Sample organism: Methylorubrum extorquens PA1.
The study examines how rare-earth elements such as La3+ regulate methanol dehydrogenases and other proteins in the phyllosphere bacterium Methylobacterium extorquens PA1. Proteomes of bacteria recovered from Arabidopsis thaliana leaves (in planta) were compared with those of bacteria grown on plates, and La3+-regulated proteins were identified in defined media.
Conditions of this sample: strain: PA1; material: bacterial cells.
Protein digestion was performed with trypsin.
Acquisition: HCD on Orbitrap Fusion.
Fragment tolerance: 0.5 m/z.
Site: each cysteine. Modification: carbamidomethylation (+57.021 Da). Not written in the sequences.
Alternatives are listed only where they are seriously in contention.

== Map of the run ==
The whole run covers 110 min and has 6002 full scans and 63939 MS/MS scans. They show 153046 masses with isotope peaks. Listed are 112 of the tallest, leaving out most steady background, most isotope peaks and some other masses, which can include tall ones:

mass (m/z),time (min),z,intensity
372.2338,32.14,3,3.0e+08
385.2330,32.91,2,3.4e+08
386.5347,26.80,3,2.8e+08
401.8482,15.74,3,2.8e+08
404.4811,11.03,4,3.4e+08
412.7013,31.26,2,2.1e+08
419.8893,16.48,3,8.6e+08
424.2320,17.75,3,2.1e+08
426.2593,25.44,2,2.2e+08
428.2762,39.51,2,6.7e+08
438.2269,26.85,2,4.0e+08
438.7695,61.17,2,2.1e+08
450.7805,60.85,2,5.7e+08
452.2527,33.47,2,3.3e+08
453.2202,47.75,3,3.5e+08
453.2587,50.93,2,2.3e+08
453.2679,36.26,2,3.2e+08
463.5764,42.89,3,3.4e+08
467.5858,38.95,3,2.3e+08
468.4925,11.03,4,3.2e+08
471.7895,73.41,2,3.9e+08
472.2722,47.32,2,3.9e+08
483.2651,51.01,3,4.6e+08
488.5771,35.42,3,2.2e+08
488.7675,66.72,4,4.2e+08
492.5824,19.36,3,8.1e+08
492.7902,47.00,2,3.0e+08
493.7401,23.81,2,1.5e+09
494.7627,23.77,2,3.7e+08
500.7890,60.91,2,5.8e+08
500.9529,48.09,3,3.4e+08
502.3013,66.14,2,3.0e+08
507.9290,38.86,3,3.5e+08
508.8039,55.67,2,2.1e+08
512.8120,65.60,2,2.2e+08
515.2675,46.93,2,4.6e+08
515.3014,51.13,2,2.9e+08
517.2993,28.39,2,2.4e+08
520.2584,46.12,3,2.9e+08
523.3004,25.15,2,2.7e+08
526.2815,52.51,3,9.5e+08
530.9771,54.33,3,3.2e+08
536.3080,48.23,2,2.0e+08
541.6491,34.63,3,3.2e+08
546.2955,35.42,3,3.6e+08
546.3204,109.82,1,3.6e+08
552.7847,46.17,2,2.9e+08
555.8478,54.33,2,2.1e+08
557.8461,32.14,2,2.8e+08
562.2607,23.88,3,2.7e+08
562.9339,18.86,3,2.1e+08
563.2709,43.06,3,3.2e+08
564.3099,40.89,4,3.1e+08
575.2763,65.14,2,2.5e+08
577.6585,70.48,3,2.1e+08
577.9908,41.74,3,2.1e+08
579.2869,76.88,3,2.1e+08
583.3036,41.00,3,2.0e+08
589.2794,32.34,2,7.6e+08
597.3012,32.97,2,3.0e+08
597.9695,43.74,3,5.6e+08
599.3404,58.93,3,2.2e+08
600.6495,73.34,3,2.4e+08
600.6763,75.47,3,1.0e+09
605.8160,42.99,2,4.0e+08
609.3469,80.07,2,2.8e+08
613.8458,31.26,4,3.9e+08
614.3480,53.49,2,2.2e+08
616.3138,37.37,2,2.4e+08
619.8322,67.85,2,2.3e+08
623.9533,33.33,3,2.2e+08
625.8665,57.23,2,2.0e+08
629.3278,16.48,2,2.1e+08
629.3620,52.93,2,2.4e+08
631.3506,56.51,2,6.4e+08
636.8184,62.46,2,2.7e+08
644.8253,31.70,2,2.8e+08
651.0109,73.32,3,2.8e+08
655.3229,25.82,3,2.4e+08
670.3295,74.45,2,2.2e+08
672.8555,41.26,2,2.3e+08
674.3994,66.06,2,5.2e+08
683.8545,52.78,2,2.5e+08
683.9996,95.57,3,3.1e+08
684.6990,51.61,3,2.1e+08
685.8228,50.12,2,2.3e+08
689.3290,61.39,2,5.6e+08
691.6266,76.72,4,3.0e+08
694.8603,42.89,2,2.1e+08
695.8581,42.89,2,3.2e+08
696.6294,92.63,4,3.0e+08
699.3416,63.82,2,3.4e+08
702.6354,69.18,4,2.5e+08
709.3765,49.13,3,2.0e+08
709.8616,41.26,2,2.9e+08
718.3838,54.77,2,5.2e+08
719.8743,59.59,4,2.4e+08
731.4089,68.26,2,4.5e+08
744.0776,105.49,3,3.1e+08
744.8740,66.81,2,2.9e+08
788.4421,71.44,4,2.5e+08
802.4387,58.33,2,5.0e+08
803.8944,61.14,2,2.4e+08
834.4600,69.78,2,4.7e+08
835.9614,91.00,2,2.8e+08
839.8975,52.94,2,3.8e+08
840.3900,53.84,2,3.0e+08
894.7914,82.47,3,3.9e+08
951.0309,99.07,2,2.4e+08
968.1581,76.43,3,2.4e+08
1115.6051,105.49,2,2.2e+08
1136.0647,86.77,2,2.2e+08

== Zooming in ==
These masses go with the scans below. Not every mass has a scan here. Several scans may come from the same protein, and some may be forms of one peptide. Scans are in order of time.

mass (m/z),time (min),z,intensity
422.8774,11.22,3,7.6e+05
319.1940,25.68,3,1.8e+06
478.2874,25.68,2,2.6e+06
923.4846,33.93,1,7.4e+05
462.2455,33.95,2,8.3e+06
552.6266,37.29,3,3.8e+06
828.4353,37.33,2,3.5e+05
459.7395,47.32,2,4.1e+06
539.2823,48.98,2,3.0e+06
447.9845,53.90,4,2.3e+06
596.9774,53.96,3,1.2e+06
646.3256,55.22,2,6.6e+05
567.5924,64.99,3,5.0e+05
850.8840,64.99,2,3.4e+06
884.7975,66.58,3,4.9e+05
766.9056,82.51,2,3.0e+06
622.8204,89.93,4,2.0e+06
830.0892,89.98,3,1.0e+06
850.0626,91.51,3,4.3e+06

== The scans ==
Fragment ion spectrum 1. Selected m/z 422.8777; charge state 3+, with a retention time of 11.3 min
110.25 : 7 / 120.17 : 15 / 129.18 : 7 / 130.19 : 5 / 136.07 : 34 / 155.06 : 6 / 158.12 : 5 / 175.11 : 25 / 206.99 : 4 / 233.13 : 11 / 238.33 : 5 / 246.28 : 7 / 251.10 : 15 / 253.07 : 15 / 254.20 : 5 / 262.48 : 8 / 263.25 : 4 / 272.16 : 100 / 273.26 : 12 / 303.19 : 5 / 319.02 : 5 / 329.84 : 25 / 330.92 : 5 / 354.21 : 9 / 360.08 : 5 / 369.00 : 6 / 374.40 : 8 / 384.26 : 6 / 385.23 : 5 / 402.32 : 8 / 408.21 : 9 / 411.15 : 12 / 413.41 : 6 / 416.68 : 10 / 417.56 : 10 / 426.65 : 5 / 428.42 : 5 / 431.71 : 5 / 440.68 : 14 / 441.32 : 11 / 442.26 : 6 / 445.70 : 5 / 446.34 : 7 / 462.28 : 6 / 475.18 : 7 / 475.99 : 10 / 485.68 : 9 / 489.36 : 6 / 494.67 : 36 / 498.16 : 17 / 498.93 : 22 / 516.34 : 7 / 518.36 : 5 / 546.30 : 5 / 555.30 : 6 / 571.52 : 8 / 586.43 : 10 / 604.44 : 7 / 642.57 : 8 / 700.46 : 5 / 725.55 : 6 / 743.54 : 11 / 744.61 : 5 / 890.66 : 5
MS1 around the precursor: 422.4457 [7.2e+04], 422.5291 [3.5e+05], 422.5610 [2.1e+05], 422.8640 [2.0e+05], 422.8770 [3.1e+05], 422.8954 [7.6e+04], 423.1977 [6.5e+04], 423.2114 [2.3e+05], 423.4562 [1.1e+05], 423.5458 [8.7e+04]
Annotation:
175.11: y1 +R
272.16: y2 +P
233.13: y6^3
413.41: y7^2 +E
571.52: b5
642.57: b6 +A
743.54: b7 +T
440.68: b8^2 +H
498.16: b9^2 +D
158.12: y1-NH3
155.06: b2-H2O
110.25: imm H
744.61: b7 M+1
Potential peptides:
1. DGRIEATHDPR [80%]

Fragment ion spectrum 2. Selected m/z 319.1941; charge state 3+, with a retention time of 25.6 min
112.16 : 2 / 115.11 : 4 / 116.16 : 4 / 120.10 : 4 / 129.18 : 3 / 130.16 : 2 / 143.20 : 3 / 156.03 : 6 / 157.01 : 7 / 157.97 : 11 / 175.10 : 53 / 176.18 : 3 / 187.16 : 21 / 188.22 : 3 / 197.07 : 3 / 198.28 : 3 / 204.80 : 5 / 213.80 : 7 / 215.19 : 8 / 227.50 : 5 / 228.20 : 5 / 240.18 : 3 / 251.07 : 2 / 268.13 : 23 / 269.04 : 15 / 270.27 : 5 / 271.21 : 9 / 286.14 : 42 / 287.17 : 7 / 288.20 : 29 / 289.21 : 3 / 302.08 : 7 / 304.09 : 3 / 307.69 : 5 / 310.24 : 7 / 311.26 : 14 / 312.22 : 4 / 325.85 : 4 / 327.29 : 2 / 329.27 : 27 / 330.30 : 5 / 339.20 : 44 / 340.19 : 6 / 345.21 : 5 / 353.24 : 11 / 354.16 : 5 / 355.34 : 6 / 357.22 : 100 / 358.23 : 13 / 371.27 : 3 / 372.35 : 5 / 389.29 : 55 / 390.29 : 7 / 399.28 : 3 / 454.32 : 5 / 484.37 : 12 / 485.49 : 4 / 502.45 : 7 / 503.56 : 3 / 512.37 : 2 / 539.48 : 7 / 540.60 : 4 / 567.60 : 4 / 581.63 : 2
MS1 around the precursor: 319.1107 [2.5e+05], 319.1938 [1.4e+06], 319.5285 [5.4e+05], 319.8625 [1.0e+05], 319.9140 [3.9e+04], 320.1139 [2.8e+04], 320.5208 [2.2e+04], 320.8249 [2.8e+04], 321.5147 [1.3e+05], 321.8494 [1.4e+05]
Annotation:
175.10: y1 +R
288.20: y2 +L
389.29: y3 +T
286.14: b2 +ER
357.22: b3 +A
454.32: b4 +P
271.21: y2-NH3
371.27: y3-H2O
484.37: y4-H2O
268.13: b2-H2O
339.20: b3-H2O
329.27: a3
358.23: b3 M+1
390.29: y3 M+1
485.49: y4-H2O M+1
Potential peptides:
1. ERAPLTLR [99%]

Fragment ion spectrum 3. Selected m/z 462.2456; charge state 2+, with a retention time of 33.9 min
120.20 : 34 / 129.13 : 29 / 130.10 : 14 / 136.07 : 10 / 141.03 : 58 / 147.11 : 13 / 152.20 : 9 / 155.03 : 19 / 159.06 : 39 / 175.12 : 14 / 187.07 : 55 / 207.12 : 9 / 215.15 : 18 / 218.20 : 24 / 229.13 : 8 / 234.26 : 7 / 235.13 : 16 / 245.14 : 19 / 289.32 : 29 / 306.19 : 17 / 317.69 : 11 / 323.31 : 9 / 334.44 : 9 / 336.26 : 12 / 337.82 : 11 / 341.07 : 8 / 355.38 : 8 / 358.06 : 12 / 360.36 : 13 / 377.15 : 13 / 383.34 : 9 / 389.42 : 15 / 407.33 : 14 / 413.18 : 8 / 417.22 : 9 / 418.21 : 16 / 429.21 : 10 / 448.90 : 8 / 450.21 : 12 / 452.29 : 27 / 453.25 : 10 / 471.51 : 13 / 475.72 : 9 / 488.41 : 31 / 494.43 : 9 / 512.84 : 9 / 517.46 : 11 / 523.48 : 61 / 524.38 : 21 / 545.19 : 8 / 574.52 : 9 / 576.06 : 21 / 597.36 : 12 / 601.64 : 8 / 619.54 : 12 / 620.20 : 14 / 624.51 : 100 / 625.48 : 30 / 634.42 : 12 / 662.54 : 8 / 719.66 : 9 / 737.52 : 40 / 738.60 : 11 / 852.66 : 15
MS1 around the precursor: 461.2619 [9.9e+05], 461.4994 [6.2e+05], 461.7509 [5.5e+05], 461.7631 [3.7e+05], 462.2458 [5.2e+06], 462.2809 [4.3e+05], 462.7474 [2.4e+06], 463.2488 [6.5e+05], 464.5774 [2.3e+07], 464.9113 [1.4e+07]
Annotation:
147.11: y1 +K
218.20: y2 +A
289.32: y3 +A
452.29: y4 +Y
523.48: y5 +A
624.51: y6 +T
737.52: y7 +L
852.66: y8 +D
187.07: b2 +AD
129.13: y1-H2O
383.34: b4-H2O
159.06: a2
136.07: imm Y
524.38: y5 M+1
625.48: y6 M+1
738.60: y7 M+1
Potential peptides:
1. ADLTAYAAK [99%]

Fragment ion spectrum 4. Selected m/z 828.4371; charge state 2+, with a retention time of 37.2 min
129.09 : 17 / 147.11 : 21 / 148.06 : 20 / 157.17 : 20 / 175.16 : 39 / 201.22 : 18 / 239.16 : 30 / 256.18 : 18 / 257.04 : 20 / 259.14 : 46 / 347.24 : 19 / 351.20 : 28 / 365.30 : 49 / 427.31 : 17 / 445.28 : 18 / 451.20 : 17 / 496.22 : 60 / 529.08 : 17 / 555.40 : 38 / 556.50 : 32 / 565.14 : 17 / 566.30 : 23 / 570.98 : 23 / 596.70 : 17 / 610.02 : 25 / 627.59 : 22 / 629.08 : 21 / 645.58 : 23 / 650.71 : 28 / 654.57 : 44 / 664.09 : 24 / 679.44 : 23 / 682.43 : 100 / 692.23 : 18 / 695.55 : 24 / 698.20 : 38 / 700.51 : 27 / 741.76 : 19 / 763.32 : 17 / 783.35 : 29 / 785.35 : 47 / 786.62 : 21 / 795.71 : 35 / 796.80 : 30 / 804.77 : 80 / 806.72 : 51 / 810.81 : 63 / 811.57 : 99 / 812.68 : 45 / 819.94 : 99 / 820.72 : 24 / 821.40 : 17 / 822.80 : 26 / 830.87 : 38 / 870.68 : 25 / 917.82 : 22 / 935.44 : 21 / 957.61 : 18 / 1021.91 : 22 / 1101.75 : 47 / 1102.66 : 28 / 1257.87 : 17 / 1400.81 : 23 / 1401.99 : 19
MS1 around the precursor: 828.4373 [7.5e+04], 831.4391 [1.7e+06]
Annotation:
175.16: y1 +R
347.24: y3 +AT
645.58: y6 +GQL
870.68: y9 +GPA
1101.75: y11 +AC
1400.81: y14 +GIE
256.18: b2 +VR
555.40: b5 +GIE
786.62: b7 +AC
157.17: y1-H2O
239.16: b2-NH3
1102.66: y11 M+1
1401.99: y14 M+1
Potential peptides:
1. VRGIEACGPAGQLATR [90%]

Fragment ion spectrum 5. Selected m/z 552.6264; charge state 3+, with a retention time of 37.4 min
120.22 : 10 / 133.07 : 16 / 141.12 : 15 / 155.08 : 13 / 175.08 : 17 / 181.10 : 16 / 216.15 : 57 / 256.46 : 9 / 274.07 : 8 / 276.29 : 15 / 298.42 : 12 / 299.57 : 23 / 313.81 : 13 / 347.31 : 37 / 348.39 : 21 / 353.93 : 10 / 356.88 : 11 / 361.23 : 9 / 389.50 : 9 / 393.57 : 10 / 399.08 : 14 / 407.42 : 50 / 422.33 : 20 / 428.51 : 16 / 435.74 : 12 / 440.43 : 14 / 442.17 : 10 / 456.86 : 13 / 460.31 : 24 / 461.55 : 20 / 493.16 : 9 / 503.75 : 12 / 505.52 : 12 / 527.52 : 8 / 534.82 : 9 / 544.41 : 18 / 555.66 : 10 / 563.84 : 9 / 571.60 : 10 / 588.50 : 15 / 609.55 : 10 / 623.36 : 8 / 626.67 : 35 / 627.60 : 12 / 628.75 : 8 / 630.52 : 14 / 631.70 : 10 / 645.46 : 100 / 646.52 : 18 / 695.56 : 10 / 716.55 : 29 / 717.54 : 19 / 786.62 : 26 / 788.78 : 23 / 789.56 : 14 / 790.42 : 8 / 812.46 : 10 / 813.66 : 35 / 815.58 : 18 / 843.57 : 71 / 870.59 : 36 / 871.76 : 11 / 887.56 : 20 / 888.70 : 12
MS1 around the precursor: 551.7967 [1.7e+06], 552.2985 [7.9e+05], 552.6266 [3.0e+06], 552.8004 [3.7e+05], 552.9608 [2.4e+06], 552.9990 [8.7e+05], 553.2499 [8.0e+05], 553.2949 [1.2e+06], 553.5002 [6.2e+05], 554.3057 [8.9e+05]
Same neutral mass as scan 4, at another charge and at about the same time. Shared peaks include scan 4's b2, b7, y1, y3, y6 and y9.
Annotation:
175.08: y1 +R
276.29: y2 +T
347.31: y3 +A
460.31: y4 +L
588.50: y5 +Q
645.46: y6 +G
716.55: y7 +A
813.66: y8 +P
407.42: y8^2
870.59: y9 +G
256.46: b2 +VR
626.67: b6
313.81: b6^2
786.62: b7 +C
843.57: b8 +G
422.33: b8^2
534.82: b11^2 +PAG
627.60: b6 M+1
646.52: y6 M+1
871.76: y9 M+1
Potential peptides:
1. VRGIEACGPAGQLATR [99%]

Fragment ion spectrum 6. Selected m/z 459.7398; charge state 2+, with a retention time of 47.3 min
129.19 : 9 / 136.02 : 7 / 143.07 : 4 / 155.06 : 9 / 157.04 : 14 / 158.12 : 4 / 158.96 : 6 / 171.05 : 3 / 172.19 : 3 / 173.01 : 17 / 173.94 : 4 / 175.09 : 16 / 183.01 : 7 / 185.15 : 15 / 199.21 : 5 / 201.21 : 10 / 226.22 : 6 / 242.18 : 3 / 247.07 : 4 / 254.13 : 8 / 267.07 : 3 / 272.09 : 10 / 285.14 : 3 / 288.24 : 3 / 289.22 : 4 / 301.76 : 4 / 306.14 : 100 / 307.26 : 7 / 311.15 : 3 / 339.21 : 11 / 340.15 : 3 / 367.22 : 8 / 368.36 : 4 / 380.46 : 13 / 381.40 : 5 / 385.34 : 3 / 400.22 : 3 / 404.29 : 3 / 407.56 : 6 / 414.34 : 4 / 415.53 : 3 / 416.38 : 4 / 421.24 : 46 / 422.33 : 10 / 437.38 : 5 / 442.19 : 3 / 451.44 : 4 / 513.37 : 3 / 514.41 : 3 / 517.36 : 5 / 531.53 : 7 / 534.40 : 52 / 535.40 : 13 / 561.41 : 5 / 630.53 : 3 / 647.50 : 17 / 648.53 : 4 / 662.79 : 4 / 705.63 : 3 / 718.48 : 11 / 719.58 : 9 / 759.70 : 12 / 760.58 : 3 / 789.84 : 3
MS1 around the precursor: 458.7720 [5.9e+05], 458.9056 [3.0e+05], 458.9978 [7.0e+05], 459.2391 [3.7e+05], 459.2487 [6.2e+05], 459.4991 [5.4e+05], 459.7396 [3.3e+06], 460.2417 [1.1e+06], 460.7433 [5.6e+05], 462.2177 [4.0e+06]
Annotation:
175.09: y1 +R
306.14: y2 +M
421.24: y3 +D
534.40: y4 +I
647.50: y5 +L
718.48: y6 +A
201.21: b2 +EA
272.09: b3 +A
385.34: b4 +L
157.04: y1-H2O
288.24: y2-H2O
289.22: y2-NH3
404.29: y3-NH3
517.36: y4-NH3
254.13: b3-H2O
367.22: b4-H2O
173.01: a2
422.33: y3 M+1
535.40: y4 M+1
648.53: y5 M+1
Potential peptides:
1. EAALIDMR [99%]

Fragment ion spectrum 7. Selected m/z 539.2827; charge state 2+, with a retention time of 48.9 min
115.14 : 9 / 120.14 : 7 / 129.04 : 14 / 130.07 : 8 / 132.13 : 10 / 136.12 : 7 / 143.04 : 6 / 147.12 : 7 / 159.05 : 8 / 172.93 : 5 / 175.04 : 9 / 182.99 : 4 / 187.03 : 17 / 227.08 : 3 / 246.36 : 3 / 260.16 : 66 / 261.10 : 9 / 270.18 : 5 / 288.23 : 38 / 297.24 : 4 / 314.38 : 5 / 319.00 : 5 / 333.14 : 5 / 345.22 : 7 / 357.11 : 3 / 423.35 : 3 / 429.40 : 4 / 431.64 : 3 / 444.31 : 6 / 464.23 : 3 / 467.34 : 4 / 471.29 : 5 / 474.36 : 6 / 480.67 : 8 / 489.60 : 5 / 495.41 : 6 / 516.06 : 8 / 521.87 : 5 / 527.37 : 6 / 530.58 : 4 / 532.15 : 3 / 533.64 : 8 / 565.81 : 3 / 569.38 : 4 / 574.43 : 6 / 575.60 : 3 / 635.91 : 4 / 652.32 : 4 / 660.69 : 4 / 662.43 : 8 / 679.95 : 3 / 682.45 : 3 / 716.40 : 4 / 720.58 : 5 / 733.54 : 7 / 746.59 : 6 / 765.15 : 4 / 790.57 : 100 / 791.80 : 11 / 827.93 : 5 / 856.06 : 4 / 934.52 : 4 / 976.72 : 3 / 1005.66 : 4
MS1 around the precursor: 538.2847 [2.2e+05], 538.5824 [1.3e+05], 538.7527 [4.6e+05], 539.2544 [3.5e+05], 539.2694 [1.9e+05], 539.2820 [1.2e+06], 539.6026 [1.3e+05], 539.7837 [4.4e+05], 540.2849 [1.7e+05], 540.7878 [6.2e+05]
Annotation:
147.12: y1 +K
246.36: y2 +V
662.43: y6
733.54: y7 +A
790.57: y8 +G
288.23: b2 +TW
345.22: b3 +G
129.04: y1-H2O
429.40: y4-NH3
270.18: b2-H2O
527.37: b5-H2O
260.16: a2
Potential peptides:
1. TWGAESLSVK [99%]

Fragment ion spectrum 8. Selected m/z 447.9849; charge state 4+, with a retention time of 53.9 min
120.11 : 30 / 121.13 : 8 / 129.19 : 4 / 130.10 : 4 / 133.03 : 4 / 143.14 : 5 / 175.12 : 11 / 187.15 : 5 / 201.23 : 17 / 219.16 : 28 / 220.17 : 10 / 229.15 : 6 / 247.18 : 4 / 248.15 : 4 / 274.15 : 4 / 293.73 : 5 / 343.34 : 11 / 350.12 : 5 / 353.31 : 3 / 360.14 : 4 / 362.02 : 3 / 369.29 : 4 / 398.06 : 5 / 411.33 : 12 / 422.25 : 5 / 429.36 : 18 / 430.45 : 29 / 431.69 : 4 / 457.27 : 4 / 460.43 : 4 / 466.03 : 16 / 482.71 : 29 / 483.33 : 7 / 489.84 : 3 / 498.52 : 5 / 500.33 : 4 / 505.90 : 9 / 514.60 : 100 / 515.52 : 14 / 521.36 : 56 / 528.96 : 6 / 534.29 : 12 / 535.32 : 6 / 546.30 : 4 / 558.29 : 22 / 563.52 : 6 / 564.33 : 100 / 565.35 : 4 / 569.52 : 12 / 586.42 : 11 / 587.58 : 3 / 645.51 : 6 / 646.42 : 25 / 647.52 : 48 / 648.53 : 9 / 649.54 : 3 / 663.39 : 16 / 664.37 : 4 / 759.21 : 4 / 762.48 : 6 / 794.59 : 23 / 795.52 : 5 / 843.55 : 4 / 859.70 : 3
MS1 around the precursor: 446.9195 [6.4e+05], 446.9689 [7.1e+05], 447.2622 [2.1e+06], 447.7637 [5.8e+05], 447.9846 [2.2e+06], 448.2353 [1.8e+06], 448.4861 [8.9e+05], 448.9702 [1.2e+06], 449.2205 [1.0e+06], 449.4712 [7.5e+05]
Annotation:
175.12: y1 +R
586.42: y5
514.60: y9^2
343.34: y9^3
645.51: y11^2 +FD
482.71: y12^3 +R
521.36: y13^3 +D
564.33: y14^3 +E
229.15: b2 +VE
500.33: b4 +DR
647.52: b5 +F
762.48: b6 +D
569.52: y5-NH3
483.33: b4-NH3
201.23: a2
430.45: b7^2 or y7^2
466.03: y8^2 or b8^2
120.11: imm F
587.58: y5 M+1
648.53: b5 M+1
Potential peptides:
1. VEDRFDPACIAALRR [99%]

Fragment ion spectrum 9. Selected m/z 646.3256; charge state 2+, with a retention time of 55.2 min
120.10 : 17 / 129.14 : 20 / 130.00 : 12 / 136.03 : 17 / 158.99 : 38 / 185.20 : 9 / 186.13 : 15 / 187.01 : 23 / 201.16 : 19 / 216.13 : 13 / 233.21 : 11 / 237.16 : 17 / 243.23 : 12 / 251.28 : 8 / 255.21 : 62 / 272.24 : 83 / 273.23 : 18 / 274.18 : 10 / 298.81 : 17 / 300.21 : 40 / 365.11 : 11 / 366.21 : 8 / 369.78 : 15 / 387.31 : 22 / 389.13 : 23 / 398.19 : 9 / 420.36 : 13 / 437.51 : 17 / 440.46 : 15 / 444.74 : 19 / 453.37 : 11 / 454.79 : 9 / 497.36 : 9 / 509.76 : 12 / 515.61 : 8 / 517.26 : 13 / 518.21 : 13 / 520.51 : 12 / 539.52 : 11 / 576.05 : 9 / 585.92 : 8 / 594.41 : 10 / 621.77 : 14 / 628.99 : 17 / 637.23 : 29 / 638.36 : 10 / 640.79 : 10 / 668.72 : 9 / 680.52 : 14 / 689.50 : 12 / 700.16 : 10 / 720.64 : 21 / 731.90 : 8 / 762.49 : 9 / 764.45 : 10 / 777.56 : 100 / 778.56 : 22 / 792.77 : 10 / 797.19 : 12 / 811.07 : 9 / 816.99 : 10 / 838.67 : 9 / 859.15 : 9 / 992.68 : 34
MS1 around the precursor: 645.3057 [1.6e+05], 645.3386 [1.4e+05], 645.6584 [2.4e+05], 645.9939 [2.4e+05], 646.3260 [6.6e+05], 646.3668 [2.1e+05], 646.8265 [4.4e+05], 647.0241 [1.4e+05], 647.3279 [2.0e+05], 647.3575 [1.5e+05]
Annotation:
437.51: y3 +YVR
680.52: y5 +QD
777.56: y6 +P
453.37: y7^2 +Q
992.68: y8 +S
300.21: b2 +WL
387.31: b3 +S
420.36: y3-NH3
497.36: b4-H2O
594.41: b5-H2O
272.24: a2
136.03: imm Y
778.56: y6 M+1
Potential peptides:
1. WLSQPQDYVR [99%]

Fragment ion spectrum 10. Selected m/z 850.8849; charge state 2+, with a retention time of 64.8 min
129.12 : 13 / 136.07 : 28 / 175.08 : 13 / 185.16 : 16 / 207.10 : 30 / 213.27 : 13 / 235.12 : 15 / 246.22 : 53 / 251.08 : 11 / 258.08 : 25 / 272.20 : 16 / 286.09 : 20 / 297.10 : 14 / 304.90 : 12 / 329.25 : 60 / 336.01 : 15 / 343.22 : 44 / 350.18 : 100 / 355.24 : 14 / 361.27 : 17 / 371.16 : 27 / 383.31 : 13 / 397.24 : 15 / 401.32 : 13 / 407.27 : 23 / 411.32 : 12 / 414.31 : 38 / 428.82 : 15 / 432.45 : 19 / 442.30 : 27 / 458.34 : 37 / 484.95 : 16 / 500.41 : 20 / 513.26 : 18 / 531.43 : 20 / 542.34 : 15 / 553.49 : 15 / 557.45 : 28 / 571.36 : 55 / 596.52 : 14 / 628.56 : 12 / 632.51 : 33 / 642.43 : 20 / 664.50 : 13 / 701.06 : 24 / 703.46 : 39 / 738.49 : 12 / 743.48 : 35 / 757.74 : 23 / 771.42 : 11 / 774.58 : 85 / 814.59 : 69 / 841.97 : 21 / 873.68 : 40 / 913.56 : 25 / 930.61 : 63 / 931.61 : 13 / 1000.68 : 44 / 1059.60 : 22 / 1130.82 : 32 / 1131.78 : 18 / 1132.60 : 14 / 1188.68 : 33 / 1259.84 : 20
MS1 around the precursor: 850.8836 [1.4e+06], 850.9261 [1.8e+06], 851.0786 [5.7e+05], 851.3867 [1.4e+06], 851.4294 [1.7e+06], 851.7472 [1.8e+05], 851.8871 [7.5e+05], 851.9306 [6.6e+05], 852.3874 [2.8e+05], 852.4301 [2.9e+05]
Annotation:
175.08: y1 +R
272.20: y2 +P
343.22: y3 +A
458.34: y4 +D
557.45: y5 +V
628.56: y6 +A
743.48: y7 +D
814.59: y8 +A
913.56: y9 +V
1000.68: y10 +S
1188.68: y12 +GM
235.12: b2 +YA
350.18: b3 +D
513.26: b4 +Y
542.34: a5
841.97: precursor-H2O^2
Potential peptides:
1. YADYGMSVADAVDAPR [99%]

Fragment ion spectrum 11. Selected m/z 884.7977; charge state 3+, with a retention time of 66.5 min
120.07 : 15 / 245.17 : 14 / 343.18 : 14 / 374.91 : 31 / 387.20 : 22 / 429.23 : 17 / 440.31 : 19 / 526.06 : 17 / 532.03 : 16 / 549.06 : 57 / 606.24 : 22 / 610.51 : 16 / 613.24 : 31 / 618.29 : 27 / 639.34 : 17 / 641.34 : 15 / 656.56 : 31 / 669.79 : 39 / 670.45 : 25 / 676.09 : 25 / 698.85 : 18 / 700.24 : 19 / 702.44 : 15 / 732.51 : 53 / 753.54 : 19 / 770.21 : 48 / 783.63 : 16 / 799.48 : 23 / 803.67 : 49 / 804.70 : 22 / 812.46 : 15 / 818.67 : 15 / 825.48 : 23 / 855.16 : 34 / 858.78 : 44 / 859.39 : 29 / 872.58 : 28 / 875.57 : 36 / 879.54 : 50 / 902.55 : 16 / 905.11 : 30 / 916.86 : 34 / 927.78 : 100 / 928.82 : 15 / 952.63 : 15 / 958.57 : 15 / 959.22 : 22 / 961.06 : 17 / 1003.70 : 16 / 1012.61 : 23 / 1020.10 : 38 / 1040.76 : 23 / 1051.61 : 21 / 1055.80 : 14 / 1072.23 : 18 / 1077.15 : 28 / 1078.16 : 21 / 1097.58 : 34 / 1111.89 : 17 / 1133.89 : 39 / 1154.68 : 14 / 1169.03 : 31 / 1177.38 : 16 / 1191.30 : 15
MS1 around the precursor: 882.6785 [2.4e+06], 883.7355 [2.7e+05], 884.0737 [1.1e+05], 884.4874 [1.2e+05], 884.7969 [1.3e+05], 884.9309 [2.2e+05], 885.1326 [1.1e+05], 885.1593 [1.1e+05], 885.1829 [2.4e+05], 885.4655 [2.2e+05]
Annotation:
732.51: y7
803.67: y8 +A
902.55: y9 +V
1003.70: y10 +T
927.78: y19^2
656.56: y20^3 +I
1077.15: y22^2 +DA
1133.89: y23^2 +L
387.20: b3 +EKE
799.48: b7
825.48: b16^2
961.06: b19^2 +TVA
641.34: b19^3
343.18: y2-H2O
804.70: y8 M+1
Potential peptides:
1. EKELDAIPSRGPDAAVTVAGTVGGWR [90%]

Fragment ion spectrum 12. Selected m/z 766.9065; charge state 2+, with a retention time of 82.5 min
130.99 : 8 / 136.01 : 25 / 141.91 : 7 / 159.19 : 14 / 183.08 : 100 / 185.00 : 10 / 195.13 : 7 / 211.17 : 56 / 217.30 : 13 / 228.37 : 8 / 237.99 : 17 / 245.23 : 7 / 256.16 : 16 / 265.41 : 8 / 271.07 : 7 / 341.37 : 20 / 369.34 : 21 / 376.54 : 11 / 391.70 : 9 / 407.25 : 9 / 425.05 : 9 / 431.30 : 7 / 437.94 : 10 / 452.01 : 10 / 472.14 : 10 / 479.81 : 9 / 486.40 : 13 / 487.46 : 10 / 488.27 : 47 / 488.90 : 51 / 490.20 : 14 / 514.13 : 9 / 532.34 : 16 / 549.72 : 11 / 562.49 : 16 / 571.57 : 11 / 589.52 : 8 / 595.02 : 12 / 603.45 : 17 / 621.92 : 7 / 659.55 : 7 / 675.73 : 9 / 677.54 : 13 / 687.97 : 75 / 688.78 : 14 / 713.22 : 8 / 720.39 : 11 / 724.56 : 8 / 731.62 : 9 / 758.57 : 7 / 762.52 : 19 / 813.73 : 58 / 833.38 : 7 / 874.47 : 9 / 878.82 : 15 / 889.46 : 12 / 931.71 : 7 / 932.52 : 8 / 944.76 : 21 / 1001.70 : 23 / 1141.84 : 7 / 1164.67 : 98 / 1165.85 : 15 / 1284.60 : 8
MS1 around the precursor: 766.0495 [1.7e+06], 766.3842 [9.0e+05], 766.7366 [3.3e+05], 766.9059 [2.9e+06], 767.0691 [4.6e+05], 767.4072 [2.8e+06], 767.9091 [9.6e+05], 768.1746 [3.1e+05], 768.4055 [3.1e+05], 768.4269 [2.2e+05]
Annotation:
490.20: y4
603.45: y5 +L
813.73: y7 +PI
407.25: y7^2
944.76: y8 +M
1001.70: y9 +G
1164.67: y10 +Y
687.97: y12^2 +PI
731.62: y13^2 +S
159.19: b2 +AS
256.16: b3 +P
369.34: b4 +I
532.34: b5 +Y
589.52: b6 +G
720.39: b7 +M
571.57: b6-H2O
130.99: a2
228.37: a3
341.37: a4
136.01: imm Y
1165.85: y10 M+1
Potential peptides:
1. ASPIYGMPILDVEK [99%]

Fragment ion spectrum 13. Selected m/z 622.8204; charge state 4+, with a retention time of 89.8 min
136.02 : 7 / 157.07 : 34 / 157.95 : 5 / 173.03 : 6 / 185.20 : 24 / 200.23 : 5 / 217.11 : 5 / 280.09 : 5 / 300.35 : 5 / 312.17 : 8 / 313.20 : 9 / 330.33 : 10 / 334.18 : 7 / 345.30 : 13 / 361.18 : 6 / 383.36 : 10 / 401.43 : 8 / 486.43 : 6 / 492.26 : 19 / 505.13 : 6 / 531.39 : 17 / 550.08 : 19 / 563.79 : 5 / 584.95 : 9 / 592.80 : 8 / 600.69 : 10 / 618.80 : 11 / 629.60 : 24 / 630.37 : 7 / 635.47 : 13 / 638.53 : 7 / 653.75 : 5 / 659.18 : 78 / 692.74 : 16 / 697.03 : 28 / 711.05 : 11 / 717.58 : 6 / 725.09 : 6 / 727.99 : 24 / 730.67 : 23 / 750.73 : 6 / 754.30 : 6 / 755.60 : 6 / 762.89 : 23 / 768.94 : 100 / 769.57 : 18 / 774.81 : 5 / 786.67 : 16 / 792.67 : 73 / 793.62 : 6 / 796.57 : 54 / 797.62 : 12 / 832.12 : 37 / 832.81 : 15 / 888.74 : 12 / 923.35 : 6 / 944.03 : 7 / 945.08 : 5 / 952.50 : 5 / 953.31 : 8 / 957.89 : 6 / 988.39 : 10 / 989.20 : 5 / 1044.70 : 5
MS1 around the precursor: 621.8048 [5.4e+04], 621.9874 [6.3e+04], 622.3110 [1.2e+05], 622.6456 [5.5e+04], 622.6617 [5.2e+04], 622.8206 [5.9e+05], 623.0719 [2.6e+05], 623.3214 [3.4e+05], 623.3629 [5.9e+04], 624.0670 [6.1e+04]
Annotation:
345.30: y3 +IGR
492.26: y8^2
550.08: y9^2 +D
692.74: y12^2 +GLD
727.99: y13^2 +A
796.57: y14^2 +H
531.39: y14^3
832.12: y15^2 +A
888.74: y16^2 +L
952.50: y17^2 +Q
635.47: y17^3
988.39: y18^2 +A
659.18: y18^3
1044.70: y19^2 +L
697.03: y19^3
730.67: y20^3 +T
768.94: y21^3 +D
792.67: y22^3 +A
185.20: b2 +LA
300.35: b3 +D
638.53: b13^2
157.07: a2 or y1-H2O
629.60: b13-H2O^2 or y17-H2O^3
136.02: imm Y
Potential peptides:
1. LADTLAQLAHAGLDDFYRGDIGR [99%]

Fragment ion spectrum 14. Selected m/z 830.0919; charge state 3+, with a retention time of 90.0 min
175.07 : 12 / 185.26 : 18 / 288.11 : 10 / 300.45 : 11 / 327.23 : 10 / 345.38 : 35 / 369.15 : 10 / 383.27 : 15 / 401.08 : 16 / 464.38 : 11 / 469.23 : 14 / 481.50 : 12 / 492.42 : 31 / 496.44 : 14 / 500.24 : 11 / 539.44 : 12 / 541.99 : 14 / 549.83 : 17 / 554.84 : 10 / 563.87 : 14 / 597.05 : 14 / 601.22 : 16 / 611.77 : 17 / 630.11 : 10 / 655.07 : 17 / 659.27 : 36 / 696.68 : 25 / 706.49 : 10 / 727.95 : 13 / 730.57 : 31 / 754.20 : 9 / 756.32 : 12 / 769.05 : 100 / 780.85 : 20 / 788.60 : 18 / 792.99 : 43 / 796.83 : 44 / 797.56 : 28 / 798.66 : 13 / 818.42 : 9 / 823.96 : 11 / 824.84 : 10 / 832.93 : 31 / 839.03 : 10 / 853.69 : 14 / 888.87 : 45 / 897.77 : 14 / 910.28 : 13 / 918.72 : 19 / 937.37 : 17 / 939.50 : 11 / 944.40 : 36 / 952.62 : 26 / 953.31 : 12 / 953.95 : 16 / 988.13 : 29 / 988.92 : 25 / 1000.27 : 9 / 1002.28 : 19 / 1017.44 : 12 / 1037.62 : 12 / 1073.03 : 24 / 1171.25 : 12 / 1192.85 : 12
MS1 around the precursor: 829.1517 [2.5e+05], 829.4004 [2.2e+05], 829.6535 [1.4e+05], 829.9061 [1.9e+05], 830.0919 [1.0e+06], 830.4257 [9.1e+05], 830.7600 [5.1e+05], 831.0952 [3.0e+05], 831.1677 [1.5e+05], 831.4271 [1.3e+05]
The same neutral mass as scan 13, in a different charge state and at about the same time. Shared peaks include scan 13's y13^2, y14^2, y16^2, y17^2, y18^2, y18^3, y20^3 and y21^3.
Annotation:
175.07: y1 +R
345.38: y3 +IG
492.42: y8^2
549.83: y9^2 +D
727.95: y13^2
796.83: y14^2 +H
888.87: y16^2 +LA
952.62: y17^2 +Q
988.13: y18^2 +A
659.27: y18^3
730.57: y20^3 +TL
769.05: y21^3 +D
185.26: b2 +LA
401.08: b4 +DT
327.23: y3-H2O
500.24: y5-NH3
383.27: b4-H2O
1017.44: b10-NH3
Potential peptides:
1. LADTLAQLAHAGLDDFYRGDIGR [99%]

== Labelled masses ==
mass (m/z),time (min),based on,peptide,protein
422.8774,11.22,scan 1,DGRIEATHDPR (uncertain),"Gamma-glutamyltransferase (B7KPG2), if the peptide is right"
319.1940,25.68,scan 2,ERAPLTLR,Gamma-glutamyltransferase (B7KPG2)
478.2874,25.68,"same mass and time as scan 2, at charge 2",ERAPLTLR,Gamma-glutamyltransferase (B7KPG2)
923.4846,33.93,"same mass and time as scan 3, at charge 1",ADLTAYAAK,Gamma-glutamyltransferase (B7KPG2)
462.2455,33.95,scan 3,ADLTAYAAK,Gamma-glutamyltransferase (B7KPG2)
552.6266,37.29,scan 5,VRGIEACGPAGQLATR,Gamma-glutamyltransferase (B7KPG2)
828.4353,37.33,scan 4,VRGIEACGPAGQLATR,Gamma-glutamyltransferase (B7KPG2)
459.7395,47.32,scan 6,EAALIDMR,Gamma-glutamyltransferase (B7KPG2)
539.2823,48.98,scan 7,TWGAESLSVK,Gamma-glutamyltransferase (B7KPG2)
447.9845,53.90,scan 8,VEDRFDPACIAALRR,Gamma-glutamyltransferase (B7KPG2)
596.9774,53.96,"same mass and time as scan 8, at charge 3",VEDRFDPACIAALRR,Gamma-glutamyltransferase (B7KPG2)
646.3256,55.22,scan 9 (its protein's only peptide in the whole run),WLSQPQDYVR,Putative pH adaptation potassium efflux system component (PhaD) (A0A2N9AIU7) (rests on one peptide)
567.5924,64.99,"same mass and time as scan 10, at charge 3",YADYGMSVADAVDAPR,Gamma-glutamyltransferase (B7KPG2)
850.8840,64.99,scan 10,YADYGMSVADAVDAPR,Gamma-glutamyltransferase (B7KPG2)
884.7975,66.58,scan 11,EKELDAIPSRGPDAAVTVAGTVGGWR,Gamma-glutamyltransferase (B7KPG2)
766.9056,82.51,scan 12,ASPIYGMPILDVEK,pntB
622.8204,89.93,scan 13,LADTLAQLAHAGLDDFYRGDIGR,Gamma-glutamyltransferase (B7KPG2)
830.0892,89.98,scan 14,LADTLAQLAHAGLDDFYRGDIGR,Gamma-glutamyltransferase (B7KPG2)
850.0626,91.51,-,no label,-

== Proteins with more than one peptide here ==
- Scans 2, 3, 4, 5, 6, 7, 8, 10, 11, 13 and 14: 9 peptides of Gamma-glutamyltransferase (Mchl_1157, B7KPG2, Methylorubrum extorquens). These scans cover residues 69-84, 89-114, 189-211, 227-243, 322-329, 440-455 and 461-485 of its 531 residues. Scan 1 may belong here too.